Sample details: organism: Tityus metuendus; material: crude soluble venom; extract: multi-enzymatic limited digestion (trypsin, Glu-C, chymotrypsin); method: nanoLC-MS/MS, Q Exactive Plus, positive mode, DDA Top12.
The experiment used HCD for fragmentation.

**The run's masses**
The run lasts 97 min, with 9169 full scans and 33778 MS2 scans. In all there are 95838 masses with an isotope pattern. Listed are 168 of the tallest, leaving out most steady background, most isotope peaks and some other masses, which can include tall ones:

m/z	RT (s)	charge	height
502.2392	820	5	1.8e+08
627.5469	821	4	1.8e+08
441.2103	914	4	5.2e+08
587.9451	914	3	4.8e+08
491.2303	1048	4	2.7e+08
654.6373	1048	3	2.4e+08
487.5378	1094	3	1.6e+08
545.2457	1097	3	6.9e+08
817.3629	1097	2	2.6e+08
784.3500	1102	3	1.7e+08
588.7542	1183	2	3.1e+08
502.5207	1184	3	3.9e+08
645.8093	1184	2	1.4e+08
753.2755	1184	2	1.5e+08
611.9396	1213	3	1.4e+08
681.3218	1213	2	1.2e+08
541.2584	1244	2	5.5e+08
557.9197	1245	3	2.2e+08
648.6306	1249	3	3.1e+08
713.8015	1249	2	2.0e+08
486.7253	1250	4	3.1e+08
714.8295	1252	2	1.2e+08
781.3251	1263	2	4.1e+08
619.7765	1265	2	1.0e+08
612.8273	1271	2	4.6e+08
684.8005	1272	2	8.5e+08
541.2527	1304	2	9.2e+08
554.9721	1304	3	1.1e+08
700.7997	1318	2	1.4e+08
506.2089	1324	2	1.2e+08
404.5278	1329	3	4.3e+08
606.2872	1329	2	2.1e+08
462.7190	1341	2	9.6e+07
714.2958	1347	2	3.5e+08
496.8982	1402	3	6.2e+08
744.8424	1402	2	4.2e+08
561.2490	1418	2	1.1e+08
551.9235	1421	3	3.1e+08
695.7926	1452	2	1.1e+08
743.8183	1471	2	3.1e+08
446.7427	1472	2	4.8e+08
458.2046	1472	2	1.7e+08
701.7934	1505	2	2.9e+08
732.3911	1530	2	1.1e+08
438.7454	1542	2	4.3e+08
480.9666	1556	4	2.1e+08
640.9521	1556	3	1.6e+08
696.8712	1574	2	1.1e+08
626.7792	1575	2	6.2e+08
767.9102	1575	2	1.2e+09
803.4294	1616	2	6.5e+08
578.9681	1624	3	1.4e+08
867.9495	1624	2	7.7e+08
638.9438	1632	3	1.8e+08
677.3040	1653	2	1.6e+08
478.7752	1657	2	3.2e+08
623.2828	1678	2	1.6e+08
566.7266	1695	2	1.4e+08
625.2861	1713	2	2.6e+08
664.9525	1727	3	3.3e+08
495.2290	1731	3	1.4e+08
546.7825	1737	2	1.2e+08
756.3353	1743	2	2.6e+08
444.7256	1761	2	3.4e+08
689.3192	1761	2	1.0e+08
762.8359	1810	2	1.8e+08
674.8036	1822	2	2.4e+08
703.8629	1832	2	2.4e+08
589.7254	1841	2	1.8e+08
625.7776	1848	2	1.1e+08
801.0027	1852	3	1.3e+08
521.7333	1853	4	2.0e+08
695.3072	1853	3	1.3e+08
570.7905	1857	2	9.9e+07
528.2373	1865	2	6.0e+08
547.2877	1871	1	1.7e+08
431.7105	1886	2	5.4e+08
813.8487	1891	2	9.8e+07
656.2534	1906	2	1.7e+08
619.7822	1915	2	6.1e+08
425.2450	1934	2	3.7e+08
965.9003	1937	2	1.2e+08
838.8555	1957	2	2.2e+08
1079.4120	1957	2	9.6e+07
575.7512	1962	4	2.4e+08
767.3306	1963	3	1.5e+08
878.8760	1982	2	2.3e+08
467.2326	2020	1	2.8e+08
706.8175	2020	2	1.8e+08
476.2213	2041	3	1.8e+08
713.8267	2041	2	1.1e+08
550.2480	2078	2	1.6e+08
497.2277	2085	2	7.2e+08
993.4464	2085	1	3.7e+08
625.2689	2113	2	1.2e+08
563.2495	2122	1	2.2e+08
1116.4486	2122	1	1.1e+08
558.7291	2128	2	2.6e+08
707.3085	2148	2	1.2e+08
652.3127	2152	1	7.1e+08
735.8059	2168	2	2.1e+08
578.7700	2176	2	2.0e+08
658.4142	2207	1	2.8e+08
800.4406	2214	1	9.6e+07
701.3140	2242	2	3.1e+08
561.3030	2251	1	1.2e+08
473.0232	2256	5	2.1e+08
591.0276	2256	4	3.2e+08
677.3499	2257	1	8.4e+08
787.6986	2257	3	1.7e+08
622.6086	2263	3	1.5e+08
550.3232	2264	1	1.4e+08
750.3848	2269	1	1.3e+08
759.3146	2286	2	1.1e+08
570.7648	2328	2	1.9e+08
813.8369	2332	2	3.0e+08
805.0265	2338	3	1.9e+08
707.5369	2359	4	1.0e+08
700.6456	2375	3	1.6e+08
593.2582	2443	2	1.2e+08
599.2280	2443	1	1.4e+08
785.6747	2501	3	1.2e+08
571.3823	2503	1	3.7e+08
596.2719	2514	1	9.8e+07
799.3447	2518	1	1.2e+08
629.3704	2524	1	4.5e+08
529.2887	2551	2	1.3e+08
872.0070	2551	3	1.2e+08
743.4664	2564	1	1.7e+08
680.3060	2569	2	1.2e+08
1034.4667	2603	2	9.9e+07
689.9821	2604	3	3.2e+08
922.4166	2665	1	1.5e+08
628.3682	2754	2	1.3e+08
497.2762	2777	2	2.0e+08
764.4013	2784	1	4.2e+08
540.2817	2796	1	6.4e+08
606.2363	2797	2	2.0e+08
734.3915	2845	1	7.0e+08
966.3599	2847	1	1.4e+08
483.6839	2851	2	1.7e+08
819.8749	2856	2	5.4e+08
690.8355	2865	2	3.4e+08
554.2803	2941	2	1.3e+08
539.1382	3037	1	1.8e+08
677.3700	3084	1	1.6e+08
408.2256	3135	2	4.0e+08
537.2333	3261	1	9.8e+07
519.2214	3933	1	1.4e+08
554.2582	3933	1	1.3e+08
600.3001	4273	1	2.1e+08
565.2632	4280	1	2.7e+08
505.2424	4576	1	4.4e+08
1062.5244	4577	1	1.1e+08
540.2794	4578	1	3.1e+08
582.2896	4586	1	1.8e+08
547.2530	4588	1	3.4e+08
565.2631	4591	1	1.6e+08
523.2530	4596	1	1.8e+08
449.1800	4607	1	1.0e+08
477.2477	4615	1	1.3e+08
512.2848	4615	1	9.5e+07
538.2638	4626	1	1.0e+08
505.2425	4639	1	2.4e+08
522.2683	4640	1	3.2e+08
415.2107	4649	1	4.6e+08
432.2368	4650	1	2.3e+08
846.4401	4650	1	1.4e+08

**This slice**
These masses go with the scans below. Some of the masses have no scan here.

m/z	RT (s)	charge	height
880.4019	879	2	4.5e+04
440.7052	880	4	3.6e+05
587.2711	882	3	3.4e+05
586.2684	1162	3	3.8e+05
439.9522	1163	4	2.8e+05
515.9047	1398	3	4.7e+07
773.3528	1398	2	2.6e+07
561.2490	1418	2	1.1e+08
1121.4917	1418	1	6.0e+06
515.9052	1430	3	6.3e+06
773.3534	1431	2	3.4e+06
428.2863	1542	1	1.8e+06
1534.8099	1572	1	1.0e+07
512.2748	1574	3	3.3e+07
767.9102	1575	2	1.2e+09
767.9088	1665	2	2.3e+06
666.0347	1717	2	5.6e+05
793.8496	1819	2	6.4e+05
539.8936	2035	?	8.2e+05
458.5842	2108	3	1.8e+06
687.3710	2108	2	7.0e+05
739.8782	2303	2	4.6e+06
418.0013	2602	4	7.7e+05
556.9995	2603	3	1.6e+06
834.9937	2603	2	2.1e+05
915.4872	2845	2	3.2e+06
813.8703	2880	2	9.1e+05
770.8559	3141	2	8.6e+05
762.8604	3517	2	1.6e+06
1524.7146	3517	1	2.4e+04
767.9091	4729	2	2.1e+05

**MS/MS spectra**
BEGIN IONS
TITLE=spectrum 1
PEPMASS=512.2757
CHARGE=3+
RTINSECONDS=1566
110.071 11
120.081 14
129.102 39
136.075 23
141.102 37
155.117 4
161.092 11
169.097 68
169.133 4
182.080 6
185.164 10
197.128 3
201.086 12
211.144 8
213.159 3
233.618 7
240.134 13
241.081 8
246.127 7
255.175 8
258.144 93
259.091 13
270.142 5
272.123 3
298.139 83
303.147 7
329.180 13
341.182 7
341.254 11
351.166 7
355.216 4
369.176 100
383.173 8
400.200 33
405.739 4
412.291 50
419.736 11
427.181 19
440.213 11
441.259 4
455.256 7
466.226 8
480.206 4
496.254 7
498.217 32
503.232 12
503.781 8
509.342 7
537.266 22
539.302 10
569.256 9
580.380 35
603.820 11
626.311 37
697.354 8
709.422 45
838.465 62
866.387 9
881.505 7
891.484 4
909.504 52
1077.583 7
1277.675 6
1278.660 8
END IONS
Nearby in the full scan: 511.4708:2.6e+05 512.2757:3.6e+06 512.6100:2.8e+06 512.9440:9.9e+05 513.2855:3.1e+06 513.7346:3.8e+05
Peak labels: y2 at 161.092, y3 at 258.144, y4 at 329.180, y7 at 626.311, y8 at 697.354, b3 at 341.254, b4 at 412.291, b5 at 509.342, b5(2+) at 255.175, b6 at 580.380, b7 at 709.422, b7(2+) at 355.216, b8 at 838.465, b8(2+) at 419.736, b9 at 909.504, b9(2+) at 455.256, b10(2+) at 503.781, b11 at 1077.583, b11(2+) at 539.302, b12(2+) at 603.820, b13 at 1277.675, y3-H2O at 240.134, y5-H2O at 440.213, b2-NH3 at 211.144, b9-H2O at 891.484, a9 at 881.505, int. AP-CO at 141.102, int. AP at 169.097, int. VL-CO at 185.164, int. AE at 201.086, int. VL at 213.159, int. EE-H2O at 241.081, int. EE at 259.091, int. AEA at 272.123, int. PAE at 298.139, int. APAE at 369.176, int. PAEE at 427.181, int. PAEAP at 466.226, int. PAEEA at 498.217, int. PAEAPA at 537.266
Possible sequences:
* KVLAPAEEAPAEAPAA (prob. 99%)

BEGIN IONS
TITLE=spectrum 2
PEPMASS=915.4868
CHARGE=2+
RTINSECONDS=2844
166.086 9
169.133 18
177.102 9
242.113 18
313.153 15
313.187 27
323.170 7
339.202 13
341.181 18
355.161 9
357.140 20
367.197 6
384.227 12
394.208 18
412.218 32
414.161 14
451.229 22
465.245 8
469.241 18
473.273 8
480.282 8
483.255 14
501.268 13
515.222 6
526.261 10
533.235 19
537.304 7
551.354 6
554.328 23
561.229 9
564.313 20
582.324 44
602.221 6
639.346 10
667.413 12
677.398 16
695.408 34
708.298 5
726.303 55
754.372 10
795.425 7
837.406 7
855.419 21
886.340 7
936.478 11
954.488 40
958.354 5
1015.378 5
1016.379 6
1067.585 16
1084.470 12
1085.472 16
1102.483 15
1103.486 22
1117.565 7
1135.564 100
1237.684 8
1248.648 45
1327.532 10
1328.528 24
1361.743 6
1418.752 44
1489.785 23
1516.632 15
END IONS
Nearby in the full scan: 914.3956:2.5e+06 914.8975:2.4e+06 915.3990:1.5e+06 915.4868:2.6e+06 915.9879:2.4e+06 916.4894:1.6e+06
Peak labels: y7 at 795.425, y10 at 1135.564, y11 at 1248.648, y12 at 1361.743, y13 at 1418.752, y14 at 1489.785, b3 at 242.113, b4 at 341.181, b5 at 412.218, b6 at 469.241, b7 at 582.324, b8 at 695.408, b4-H2O at 323.170, b5-H2O at 394.208, b6-H2O at 451.229, b7-H2O at 564.313, b8-H2O at 677.398, a4 at 313.187, a5 at 384.227, a7 at 554.328, a8 at 667.413, int. PNEGK at 526.261, int. PVAGIL at 551.354, int. PNEGKL at 639.346
Possible sequences:
* SGPVAGILPNEGKLDTVY (prob. 90%)

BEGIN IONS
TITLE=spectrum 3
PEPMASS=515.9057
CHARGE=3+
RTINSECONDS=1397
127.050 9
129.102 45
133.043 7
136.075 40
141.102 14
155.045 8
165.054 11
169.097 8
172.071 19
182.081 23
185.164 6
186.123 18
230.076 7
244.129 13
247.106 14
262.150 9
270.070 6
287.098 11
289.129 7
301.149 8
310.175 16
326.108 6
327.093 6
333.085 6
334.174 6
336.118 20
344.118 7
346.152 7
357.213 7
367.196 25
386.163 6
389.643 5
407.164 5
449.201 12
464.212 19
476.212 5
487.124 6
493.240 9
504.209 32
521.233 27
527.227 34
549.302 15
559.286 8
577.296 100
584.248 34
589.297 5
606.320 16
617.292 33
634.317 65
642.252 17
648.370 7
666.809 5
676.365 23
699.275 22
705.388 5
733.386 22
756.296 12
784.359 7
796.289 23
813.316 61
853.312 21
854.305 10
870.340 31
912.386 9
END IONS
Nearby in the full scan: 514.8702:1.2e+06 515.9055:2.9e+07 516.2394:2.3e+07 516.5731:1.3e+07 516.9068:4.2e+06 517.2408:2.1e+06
Peak labels: y4 at 527.227, y5 at 584.248, y6 at 699.275, y7 at 813.316, y7(2+) at 407.164, y8 at 870.340, b2 at 244.129, b3 at 301.149, b4 at 464.212, b5 at 577.296, b6 at 676.365, b7 at 733.386, b7(2+) at 367.196, y7-NH3 at 796.289, y8-NH3 at 853.312, b5-H2O at 559.286, a5 at 549.302, a6 at 648.370, a7 at 705.388, int. GN at 172.071, int. ND at 230.076, int. GND at 287.098, int. GYL at 334.174, int. DGY at 336.118, int. GNDG at 344.118, int. VGND at 386.163, int. DGYL at 449.201, imm. Y at 136.075
Possible sequences:
* KDGYLVGNDGCKYN (prob. 99%)

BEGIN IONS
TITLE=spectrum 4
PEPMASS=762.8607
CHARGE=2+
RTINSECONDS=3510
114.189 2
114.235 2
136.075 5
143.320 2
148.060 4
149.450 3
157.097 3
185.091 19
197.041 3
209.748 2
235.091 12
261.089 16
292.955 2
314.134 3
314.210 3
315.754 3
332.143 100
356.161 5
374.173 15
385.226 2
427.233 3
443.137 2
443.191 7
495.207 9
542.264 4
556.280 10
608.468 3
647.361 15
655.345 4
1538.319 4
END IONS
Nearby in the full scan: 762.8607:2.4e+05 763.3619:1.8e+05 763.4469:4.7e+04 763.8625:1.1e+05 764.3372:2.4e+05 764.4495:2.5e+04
Peak labels: y1 at 148.060, y2 at 235.091, y3 at 332.143, y4 at 495.207, b2 at 261.089, b3 at 374.173, y3-H2O at 314.134, b3-H2O at 356.161, b5-H2O at 542.264, b6-H2O at 655.345, int. PS-CO at 157.097, int. PS at 185.091, imm. Y at 136.075
Possible sequences:
* EMLVSILDEYPSE (prob. 99%)

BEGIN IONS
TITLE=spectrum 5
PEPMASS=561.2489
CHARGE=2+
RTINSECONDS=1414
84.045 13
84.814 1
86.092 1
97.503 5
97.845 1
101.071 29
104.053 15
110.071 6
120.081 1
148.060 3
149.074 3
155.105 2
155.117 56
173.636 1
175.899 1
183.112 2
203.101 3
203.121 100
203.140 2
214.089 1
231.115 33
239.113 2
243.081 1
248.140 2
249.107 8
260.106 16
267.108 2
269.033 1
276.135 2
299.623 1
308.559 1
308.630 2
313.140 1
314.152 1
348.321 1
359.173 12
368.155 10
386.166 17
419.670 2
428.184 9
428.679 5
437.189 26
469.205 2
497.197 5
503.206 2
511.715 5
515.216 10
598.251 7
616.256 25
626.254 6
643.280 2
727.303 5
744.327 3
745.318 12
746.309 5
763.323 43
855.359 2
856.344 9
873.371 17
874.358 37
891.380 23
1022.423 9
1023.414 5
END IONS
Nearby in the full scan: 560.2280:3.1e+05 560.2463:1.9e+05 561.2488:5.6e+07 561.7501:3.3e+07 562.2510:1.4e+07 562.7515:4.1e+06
Peak labels: y1 at 148.060, y2 at 249.107, y3 at 386.166, y5 at 616.256, y5(2+) at 308.630, y6 at 763.323, y7 at 891.380, y8 at 1022.423, y8(2+) at 511.715, b2 at 231.115, b3 at 359.173, y3-H2O at 368.155, y4-H2O at 497.197, y5-H2O at 598.251, y5-H2O(2+) at 299.623, y6-H2O at 745.318, y7-H2O at 873.371, y7-NH3 at 874.358, y7-H2O(2+) at 437.189, y8-NH3(2+) at 503.206, b7-NH3(2+) at 428.679, a2 at 203.121, int. HT at 239.113, int. QF-CO at 248.140, int. MQ at 260.106, int. EH at 267.108, int. QF at 276.135, int. TEHT at 469.205, imm. E-H2O at 84.045, imm. Q at 101.071, imm. M at 104.053, imm. H at 110.071, imm. F at 120.081
Possible sequences:
* VMQFTEHTE (prob. 99%)

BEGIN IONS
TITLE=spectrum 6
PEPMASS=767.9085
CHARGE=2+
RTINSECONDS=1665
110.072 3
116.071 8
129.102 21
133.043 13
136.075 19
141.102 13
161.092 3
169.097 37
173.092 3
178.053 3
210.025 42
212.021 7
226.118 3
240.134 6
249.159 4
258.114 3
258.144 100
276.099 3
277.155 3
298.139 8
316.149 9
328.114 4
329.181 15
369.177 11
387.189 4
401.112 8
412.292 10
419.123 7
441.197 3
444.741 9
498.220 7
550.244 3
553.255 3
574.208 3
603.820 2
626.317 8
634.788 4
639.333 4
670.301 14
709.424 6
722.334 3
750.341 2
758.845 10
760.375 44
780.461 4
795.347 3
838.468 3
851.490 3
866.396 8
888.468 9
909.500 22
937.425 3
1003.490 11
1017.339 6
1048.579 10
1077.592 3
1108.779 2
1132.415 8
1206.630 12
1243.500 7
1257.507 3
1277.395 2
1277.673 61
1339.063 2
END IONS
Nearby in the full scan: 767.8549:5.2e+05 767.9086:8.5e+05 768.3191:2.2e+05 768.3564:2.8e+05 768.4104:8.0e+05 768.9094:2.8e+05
Same neutral mass as scan 1, in a different charge state, but 2 min later. Shared peaks include scan 1's b9, b11, b12(2+), b13, y2, y3, y4 and y7.
Peak labels: y2 at 161.092, y3 at 258.144, y4 at 329.181, y7 at 626.317, b4 at 412.292, b7 at 709.424, b8 at 838.468, b9 at 909.500, b11 at 1077.592, b12 at 1206.630, b12(2+) at 603.820, b13 at 1277.673, b13(2+) at 639.333, y3-H2O at 240.134, y10-H2O at 937.425, int. PAE at 298.139, int. APAE at 369.177, int. PAEEA at 498.220
Possible sequences:
* KVLAPAEEAPAEAPAA (prob. 99%)

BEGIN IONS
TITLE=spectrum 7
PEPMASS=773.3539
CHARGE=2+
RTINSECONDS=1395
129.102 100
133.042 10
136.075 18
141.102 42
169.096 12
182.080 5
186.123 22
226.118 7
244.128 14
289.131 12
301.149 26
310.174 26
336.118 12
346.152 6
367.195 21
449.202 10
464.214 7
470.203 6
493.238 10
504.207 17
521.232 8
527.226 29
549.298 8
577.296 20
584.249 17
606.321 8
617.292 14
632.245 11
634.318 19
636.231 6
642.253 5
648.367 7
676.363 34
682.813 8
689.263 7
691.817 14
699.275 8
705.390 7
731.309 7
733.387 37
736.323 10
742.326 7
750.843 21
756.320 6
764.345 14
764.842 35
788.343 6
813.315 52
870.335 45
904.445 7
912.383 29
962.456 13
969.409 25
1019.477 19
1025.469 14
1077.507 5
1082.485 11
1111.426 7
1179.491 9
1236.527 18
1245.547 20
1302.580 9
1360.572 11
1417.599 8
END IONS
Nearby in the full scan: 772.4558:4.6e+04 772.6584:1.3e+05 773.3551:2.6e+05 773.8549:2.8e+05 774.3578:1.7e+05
The same neutral mass as scan 3, at another charge and at about the same time. The peaks in common include that scan's b6, b7, b7(2+), y4, y5, y6, y7 and y8.
Peak labels: y4 at 527.226, y5 at 584.249, y6 at 699.275, y7 at 813.315, y8 at 870.335, y9 at 969.409, y10 at 1082.485, y11 at 1245.547, y12 at 1302.580, y13 at 1417.599, b2 at 244.128, b3 at 301.149, b4 at 464.214, b5 at 577.296, b6 at 676.363, b7 at 733.387, b7(2+) at 367.195, b9 at 962.456, b10 at 1019.477, b2-H2O at 226.118, a5 at 549.298, a6 at 648.367, a7 at 705.390, p-H2O(2+) at 764.345, p-NH3(2+) at 764.842, int. GCK at 289.131, int. DGY at 336.118, int. DGYL at 449.202, imm. Y at 136.075
Possible sequences:
* KDGYLVGNDGCKYN (prob. 99%)

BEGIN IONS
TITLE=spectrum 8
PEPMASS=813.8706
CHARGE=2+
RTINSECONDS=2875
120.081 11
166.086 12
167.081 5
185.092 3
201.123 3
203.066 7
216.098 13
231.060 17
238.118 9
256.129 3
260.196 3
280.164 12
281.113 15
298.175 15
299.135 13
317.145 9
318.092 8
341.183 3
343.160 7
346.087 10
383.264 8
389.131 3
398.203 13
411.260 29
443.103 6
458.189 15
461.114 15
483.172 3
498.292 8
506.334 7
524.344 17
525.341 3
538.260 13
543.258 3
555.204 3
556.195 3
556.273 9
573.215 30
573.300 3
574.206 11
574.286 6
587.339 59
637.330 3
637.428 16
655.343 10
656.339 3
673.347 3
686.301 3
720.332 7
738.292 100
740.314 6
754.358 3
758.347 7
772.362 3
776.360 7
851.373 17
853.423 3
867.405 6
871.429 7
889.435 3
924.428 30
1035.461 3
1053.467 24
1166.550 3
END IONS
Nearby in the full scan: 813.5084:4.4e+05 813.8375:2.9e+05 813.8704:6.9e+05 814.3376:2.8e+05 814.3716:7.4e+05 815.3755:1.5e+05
Peak labels: y1 at 166.086, y2 at 281.113, y4 at 483.172, y7 at 738.292, y8 at 851.373, y10 at 1053.467, b2 at 216.098, b3 at 317.145, b6 at 574.286, b7 at 673.347, b8 at 776.360, b9 at 889.435, b3-H2O at 299.135, b4-H2O at 398.203, b6-H2O at 556.273, b7-H2O at 655.343, b8-H2O at 758.347, b9-H2O at 871.429, int. PS-H2O at 167.081, int. PS at 185.092, int. TV at 201.123, int. SD at 203.066, int. DD at 231.060, int. PSA-H2O at 238.118, int. PSA at 256.129, int. LPS-H2O at 280.164, int. LPS at 298.175, int. SDD at 318.092, int. PSAS at 343.160, int. ASDD at 389.131, int. PSASD at 458.189, int. PSASDD at 573.215, imm. F at 120.081
Possible sequences:
* SQTVSAVCLPSASDDF (prob. 99%)

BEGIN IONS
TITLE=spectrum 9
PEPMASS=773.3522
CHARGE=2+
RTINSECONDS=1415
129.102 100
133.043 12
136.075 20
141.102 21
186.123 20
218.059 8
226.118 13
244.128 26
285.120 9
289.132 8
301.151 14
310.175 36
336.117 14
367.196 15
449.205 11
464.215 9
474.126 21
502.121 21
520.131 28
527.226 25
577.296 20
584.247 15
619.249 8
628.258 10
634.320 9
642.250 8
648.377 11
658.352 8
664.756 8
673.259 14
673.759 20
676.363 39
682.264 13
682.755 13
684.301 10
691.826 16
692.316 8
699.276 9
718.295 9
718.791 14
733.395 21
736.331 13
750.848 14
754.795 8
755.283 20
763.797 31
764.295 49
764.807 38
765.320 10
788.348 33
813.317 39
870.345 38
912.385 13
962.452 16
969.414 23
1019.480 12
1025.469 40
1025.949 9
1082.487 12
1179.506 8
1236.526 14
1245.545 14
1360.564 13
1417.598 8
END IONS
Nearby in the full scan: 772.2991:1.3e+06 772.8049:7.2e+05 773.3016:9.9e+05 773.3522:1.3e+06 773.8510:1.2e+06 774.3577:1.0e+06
Same precursor as scan 7 and at about the same time. Shared peaks include scan 7's y5, y6, y7, y8, y9, y10, y11 and y13.
Peak labels: y4 at 527.226, y5 at 584.247, y6 at 699.276, y7 at 813.317, y8 at 870.345, y9 at 969.414, y10 at 1082.487, y11 at 1245.545, y13 at 1417.598, b2 at 244.128, b3 at 301.151, b4 at 464.215, b5 at 577.296, b6 at 676.363, b7 at 733.395, b7(2+) at 367.196, b9 at 962.452, b10 at 1019.480, b2-H2O at 226.118, b6-H2O at 658.352, int. GCK at 289.132, int. DGY at 336.117, int. DGYL at 449.205, imm. Y at 136.075
Possible sequences:
* KDGYLVGNDGCKYN (prob. 99%)

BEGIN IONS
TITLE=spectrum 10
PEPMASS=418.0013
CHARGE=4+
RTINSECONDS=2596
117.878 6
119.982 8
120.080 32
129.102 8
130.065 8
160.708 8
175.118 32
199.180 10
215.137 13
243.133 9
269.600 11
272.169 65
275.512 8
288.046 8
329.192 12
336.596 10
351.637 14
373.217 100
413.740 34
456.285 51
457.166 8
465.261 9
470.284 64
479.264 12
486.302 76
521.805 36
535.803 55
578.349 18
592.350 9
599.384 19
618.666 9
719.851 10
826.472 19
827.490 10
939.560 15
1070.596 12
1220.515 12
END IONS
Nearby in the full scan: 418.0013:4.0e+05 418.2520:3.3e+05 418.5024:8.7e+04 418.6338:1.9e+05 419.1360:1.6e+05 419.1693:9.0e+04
Peak labels: y1 at 175.118, y2 at 272.169, y3 at 373.217, y4 at 486.302, y5 at 599.384, b2 at 243.133, b7 at 826.472, b7(2+) at 413.740, b8 at 939.560, b8(2+) at 470.284, b9 at 1070.596, b9(2+) at 535.803, b10(2+) at 592.350, a2 at 215.137
Possible sequences:
* LEKRADIIMLITPR (prob. 99%)

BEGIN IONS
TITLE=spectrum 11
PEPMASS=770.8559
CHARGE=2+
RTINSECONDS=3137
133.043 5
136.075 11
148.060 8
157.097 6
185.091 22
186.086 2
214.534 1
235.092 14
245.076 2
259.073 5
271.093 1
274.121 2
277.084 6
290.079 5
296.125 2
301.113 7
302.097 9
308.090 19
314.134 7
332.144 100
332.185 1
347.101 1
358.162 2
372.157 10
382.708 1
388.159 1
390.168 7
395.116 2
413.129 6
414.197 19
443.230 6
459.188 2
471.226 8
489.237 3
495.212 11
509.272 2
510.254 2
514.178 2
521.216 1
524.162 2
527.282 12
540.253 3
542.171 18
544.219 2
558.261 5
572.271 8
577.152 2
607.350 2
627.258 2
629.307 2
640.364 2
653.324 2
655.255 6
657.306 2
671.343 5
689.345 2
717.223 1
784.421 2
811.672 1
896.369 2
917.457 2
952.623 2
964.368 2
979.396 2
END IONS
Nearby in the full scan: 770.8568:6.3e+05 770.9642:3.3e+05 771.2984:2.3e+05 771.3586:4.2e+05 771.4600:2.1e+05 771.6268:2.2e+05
Relative to scan 4, the neutral mass is about 15.99 Da heavier. The peaks in common include scan 4's y1, y2, y3 and y4. Moved by the same mass: scan 4's b2 to 277.084, b3 to 390.168.
Peak labels: y1 at 148.060, y2 at 235.092, y3 at 332.144, y4 at 495.212, b2 at 277.084, b3 at 390.168, b4 at 489.237, b6 at 689.345, b8 at 917.457, y3-H2O at 314.134, b2-H2O at 259.073, b3-H2O at 372.157, b4-H2O at 471.226, b5-H2O at 558.261, b6-H2O at 671.343, b7-H2O at 784.421, int. PS-CO at 157.097, int. PS at 185.091, int. DE at 245.076, int. LDE at 358.162, imm. Y at 136.075
Possible sequences:
* EM[Oxidation]LVSILDEYPSE (prob. 99%)

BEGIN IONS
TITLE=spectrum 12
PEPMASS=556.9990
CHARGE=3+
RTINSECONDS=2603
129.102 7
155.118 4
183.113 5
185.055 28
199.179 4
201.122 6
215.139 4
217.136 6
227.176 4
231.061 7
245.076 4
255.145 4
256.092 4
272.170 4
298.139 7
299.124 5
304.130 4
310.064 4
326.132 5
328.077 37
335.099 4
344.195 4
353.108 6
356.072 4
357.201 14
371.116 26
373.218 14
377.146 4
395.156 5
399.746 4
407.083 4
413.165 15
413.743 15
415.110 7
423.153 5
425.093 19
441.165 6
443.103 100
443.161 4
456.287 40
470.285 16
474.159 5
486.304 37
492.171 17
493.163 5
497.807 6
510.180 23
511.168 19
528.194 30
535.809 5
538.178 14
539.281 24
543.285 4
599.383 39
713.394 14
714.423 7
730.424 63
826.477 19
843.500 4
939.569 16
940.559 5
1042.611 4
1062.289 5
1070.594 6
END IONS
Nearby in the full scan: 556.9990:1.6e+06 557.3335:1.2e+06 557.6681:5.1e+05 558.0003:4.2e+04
Same neutral mass as scan 10, in a different charge state and at about the same time. Recurring here: that scan's b8, b8(2+), b9, b9(2+), y2, y3, y4 and y5.
Peak labels: y2 at 272.170, y3 at 373.218, y4 at 486.304, y5 at 599.383, y6 at 730.424, y7 at 843.500, b6 at 713.394, b6(2+) at 357.201, b7 at 826.477, b7(2+) at 413.743, b8 at 939.569, b8(2+) at 470.285, b9 at 1070.594, b9(2+) at 535.809, y2-NH3 at 255.145, a2 at 215.139, a9 at 1042.611
Possible sequences:
* LEKRADIIMLITPR (prob. 99%)

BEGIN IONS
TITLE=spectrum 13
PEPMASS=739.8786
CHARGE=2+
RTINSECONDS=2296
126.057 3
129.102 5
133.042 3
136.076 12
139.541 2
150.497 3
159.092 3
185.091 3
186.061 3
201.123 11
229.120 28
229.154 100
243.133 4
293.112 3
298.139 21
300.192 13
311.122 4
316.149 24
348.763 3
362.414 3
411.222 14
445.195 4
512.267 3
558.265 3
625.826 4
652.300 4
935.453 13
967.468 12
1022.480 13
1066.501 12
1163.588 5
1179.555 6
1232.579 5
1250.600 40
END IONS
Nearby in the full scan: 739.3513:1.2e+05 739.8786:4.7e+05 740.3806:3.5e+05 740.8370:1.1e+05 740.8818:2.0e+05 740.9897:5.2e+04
Peak labels: y2 at 229.154, y3 at 300.192, y9 at 967.468, y11 at 1163.588, y12(2+) at 625.826, b2 at 229.120, b3 at 316.149, b5 at 512.267, b10 at 1066.501, b11 at 1179.555, b12 at 1250.600, b3-H2O at 298.139, b12-H2O at 1232.579, a2 at 201.123, int. SP at 185.091
Possible sequences:
* LDSPVSNSEHIAPL (prob. 90%)

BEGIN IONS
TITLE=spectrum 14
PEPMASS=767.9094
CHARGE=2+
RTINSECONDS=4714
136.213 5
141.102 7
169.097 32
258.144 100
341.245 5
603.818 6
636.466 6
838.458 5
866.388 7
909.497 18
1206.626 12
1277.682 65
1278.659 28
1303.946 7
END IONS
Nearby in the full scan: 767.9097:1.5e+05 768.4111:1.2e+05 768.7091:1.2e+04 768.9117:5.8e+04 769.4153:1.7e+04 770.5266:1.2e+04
Same neutral mass as scan 1, at another charge, but 52 min later. Recurring here: scan 1's b8, b9, b12(2+), b13 and y3.
Peak labels: y3 at 258.144, b8 at 838.458, b9 at 909.497, b12 at 1206.626, b12(2+) at 603.818, b13 at 1277.682, int. AP-CO at 141.102, int. AP at 169.097
Possible sequences:
* KVLAPAEEAPAEAPAA (prob. 90%)

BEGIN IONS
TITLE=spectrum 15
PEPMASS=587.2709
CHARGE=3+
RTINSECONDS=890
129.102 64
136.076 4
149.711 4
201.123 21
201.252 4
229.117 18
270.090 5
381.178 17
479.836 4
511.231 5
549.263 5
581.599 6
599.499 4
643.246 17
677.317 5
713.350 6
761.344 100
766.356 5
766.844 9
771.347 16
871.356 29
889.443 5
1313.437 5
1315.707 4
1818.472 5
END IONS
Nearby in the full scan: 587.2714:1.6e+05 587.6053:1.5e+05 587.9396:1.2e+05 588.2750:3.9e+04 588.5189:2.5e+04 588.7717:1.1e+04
Peak labels: y6 at 871.356, b2(2+) at 129.102, b6 at 761.344, b6(2+) at 381.178, b7 at 889.443, p-NH3(3+) at 581.599, imm. Y at 136.076
Possible sequences:
* KKEEDMKQM[Oxidation]EERY (prob. 90%)

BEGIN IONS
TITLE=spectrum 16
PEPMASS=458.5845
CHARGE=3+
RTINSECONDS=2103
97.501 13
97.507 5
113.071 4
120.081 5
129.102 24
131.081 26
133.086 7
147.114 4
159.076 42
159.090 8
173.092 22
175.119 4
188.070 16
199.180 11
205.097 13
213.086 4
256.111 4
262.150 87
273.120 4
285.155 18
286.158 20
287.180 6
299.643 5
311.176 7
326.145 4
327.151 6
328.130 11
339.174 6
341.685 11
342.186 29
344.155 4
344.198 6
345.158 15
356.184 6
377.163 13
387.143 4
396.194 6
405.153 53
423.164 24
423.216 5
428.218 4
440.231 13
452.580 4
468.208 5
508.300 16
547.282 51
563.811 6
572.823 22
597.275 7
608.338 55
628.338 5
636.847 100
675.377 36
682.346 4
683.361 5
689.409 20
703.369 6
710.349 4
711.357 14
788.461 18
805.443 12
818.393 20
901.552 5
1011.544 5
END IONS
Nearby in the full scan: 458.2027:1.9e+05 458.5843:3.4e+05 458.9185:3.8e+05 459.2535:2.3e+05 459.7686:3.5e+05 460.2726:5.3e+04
Peak labels: y1 at 175.119, y2 at 262.150, y5 at 547.282, y6 at 675.377, y7 at 788.461, y8 at 901.552, y9(2+) at 508.300, y10(2+) at 572.823, y11(2+) at 608.338, y12(2+) at 636.847, b2 at 159.076, y10-H2O(2+) at 563.811, y12-NH3(2+) at 628.338, b7-NH3 at 682.346, a2 at 131.081, p-H2O(3+) at 452.580
Possible sequences:
* TGAENLLKGLDSR (prob. 99%)

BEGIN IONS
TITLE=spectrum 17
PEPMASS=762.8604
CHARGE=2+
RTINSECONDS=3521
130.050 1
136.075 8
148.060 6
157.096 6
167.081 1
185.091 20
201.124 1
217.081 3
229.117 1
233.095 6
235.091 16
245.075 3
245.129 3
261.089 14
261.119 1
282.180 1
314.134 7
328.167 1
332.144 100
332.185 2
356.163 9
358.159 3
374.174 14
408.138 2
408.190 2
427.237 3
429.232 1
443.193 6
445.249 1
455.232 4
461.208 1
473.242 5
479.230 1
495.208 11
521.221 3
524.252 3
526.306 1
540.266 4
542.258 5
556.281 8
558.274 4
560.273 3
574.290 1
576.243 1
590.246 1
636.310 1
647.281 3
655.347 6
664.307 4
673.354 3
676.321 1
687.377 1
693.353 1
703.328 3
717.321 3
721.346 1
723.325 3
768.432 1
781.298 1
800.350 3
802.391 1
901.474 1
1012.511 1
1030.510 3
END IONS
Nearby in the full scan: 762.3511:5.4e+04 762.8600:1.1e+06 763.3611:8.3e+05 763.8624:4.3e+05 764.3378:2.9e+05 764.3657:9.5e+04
The same precursor as scan 4 and at about the same time. The peaks in common include that scan's b2, b3, y1, y2, y3 and y4.
Peak labels: y1 at 148.060, y2 at 235.091, y3 at 332.144, y4 at 495.208, b2 at 261.089, b3 at 374.174, b4 at 473.242, b5 at 560.273, b6 at 673.354, b8 at 901.474, b9 at 1030.510, y1-H2O at 130.050, y2-H2O at 217.081, y3-H2O at 314.134, b3-H2O at 356.163, b4-H2O at 455.232, b5-H2O at 542.258, b6-H2O at 655.347, b7-H2O at 768.432, a2 at 233.095, a4 at 445.249, int. PS-CO at 157.096, int. PS-H2O at 167.081, int. PS at 185.091, int. SI at 201.124, int. LD at 229.117, int. DE at 245.075, int. ML at 245.129, int. LDE at 358.159, int. DEY at 408.138, int. SILD at 429.232, int. LDEY at 521.221, imm. Y at 136.075
Possible sequences:
* EMLVSILDEYPSE (prob. 99%)

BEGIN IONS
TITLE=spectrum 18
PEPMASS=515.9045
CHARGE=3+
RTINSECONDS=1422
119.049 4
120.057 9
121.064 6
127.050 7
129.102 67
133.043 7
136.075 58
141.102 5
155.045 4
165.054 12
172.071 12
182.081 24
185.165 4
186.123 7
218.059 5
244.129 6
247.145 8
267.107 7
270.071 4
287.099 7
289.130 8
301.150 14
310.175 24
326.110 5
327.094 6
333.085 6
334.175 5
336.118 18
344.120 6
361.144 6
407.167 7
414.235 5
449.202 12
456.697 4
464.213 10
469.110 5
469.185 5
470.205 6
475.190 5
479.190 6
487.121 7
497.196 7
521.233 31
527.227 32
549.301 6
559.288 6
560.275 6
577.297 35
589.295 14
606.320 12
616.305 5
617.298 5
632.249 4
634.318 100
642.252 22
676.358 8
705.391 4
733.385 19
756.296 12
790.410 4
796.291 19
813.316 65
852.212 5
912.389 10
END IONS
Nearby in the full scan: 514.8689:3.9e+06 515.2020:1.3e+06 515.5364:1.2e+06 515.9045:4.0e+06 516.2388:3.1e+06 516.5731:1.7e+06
Same neutral mass as scan 7, at another charge and at about the same time. Shared peaks include scan 7's b2, b3, b4, b5, b6, b7, y4 and y7.
Peak labels: y4 at 527.227, y7 at 813.316, y7(2+) at 407.167, b2 at 244.129, b3 at 301.150, b4 at 464.213, b5 at 577.297, b6 at 676.358, b7 at 733.385, y7-NH3 at 796.291, b5-H2O at 559.288, b5-NH3 at 560.275, a5 at 549.301, a7 at 705.391, int. GND at 287.099, int. GCK at 289.130, int. GYL at 334.175, int. DGY at 336.118, int. GNDG at 344.120, int. DGYL at 449.202, imm. Y at 136.075
Possible sequences:
* KDGYLVGNDGCKYN (prob. 98%)

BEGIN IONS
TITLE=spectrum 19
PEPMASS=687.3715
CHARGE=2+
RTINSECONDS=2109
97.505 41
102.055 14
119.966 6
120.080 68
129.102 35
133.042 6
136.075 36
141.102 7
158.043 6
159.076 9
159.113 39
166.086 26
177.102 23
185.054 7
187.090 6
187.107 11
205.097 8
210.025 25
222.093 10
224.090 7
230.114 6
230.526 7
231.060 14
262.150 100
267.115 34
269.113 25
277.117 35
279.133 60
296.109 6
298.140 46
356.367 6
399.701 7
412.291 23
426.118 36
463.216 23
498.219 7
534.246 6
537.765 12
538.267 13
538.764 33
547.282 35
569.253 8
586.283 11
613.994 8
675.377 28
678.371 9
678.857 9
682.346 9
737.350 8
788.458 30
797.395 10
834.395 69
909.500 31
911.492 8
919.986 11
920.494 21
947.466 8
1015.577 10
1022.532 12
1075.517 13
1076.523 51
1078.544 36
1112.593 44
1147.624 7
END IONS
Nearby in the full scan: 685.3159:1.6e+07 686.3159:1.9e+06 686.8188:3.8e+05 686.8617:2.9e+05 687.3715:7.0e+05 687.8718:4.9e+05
The same neutral mass as scan 16, at another charge and at about the same time. Shared peaks include scan 16's b2, y2, y5, y6 and y7.
Peak labels: y2 at 262.150, y5 at 547.282, y6 at 675.377, y7 at 788.458, y9 at 1015.577, b2 at 159.076, b3 at 230.114, b6 at 586.283, b11 at 1112.593, b6-NH3 at 569.253, b7-NH3 at 682.346, p-H2O(2+) at 678.371, p-NH3(2+) at 678.857, int. LLKG at 412.291, imm. E at 102.055
Possible sequences:
* TGAENLLKGLDSR (prob. 99%)

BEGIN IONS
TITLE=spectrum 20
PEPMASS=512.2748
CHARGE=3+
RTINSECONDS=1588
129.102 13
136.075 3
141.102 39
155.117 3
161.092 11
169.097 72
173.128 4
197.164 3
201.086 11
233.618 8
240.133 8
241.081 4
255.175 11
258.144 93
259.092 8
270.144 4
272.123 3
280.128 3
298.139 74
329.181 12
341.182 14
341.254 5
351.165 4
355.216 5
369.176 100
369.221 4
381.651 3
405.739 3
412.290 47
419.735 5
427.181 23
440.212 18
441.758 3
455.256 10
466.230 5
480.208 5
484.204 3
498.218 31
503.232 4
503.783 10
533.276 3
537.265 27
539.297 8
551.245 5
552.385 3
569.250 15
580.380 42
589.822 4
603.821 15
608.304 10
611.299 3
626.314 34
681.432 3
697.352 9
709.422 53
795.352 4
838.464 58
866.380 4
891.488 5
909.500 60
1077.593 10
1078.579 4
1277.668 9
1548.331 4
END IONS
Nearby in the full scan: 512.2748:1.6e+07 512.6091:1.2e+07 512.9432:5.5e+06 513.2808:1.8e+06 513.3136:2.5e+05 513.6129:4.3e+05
Same neutral mass as scan 6, in a different charge state. Shared peaks include that scan's b9, b11, b12(2+), b13, y2, y3, y4 and y7.
Peak labels: y2 at 161.092, y3 at 258.144, y4 at 329.181, y7 at 626.314, y8 at 697.352, b3 at 341.254, b4 at 412.290, b5(2+) at 255.175, b6 at 580.380, b7 at 709.422, b7(2+) at 355.216, b8 at 838.464, b8(2+) at 419.735, b9 at 909.500, b9(2+) at 455.256, b10(2+) at 503.783, b11 at 1077.593, b11(2+) at 539.297, b12(2+) at 603.821, b13 at 1277.668, y3-H2O at 240.133, y5-H2O at 440.212, y7-H2O at 608.304, b9-H2O at 891.488, a6 at 552.385, a7 at 681.432, int. AP-CO at 141.102, int. AP at 169.097, int. AE at 201.086, int. EE-H2O at 241.081, int. EE at 259.092, int. AEA at 272.123, int. PAE-H2O at 280.128, int. PAE at 298.139, int. APAE at 369.176, int. PAEE at 427.181, int. PAEAP at 466.230, int. PAEEA at 498.218, int. PAEAPA at 537.265
Possible sequences:
* KVLAPAEEAPAEAPAA (prob. 99%)

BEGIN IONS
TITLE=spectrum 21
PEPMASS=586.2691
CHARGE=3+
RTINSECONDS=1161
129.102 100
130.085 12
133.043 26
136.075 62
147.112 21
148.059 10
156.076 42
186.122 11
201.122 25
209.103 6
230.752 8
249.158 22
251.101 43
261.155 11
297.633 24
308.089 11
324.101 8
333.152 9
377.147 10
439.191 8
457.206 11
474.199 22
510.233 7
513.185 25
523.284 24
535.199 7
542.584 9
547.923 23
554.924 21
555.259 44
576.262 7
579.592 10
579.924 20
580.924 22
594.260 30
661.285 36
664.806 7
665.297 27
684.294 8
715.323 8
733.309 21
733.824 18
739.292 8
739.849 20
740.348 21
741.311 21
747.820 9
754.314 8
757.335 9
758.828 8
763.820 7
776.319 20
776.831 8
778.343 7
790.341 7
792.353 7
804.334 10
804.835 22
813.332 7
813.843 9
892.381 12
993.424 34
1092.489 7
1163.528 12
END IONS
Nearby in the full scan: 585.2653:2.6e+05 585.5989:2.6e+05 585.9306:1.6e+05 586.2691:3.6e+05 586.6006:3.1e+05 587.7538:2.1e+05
Peak labels: y1 at 156.076, y4 at 457.206, y5 at 594.260, y5(2+) at 297.633, y6 at 665.297, y6(2+) at 333.152, y13(2+) at 739.849, y14(3+) at 547.923, b7 at 892.381, b8 at 993.424, b9 at 1092.489, b10 at 1163.528, b12(2+) at 715.323, y2-H2O at 209.103, y4-H2O at 439.191, b13-NH3(2+) at 757.335, b14-H2O(2+) at 792.353, a2 at 251.101, imm. Y at 136.075, y13(2+) iso1 at 740.348
Possible sequences:
* DYNERVDTVAHETAH (prob. 99%)

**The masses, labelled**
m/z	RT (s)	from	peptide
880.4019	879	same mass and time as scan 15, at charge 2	KKEEDMKQM[Oxidation]EERY
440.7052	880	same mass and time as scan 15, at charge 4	KKEEDMKQM[Oxidation]EERY
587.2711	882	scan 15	KKEEDMKQM[Oxidation]EERY
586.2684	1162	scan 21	DYNERVDTVAHETAH
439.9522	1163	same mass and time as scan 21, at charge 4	DYNERVDTVAHETAH
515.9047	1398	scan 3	KDGYLVGNDGCKYN
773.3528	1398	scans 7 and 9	KDGYLVGNDGCKYN
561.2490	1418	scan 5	VMQFTEHTE
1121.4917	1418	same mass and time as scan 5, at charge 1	VMQFTEHTE
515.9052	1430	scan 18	KDGYLVGNDGCKYN
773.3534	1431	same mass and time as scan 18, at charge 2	KDGYLVGNDGCKYN
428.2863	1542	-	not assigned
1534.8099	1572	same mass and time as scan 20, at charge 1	KVLAPAEEAPAEAPAA
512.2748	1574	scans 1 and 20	KVLAPAEEAPAEAPAA
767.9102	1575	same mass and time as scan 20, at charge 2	KVLAPAEEAPAEAPAA
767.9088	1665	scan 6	KVLAPAEEAPAEAPAA
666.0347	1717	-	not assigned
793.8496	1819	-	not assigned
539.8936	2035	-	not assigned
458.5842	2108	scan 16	TGAENLLKGLDSR
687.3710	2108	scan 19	TGAENLLKGLDSR
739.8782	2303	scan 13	LDSPVSNSEHIAPL
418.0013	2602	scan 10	LEKRADIIMLITPR
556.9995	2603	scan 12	LEKRADIIMLITPR
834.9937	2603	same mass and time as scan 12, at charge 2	LEKRADIIMLITPR
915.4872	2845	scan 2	SGPVAGILPNEGKLDTVY
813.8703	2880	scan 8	SQTVSAVCLPSASDDF
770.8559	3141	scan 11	EM[Oxidation]LVSILDEYPSE
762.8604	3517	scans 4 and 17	EMLVSILDEYPSE
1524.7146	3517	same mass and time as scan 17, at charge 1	EMLVSILDEYPSE
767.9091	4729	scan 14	KVLAPAEEAPAEAPAA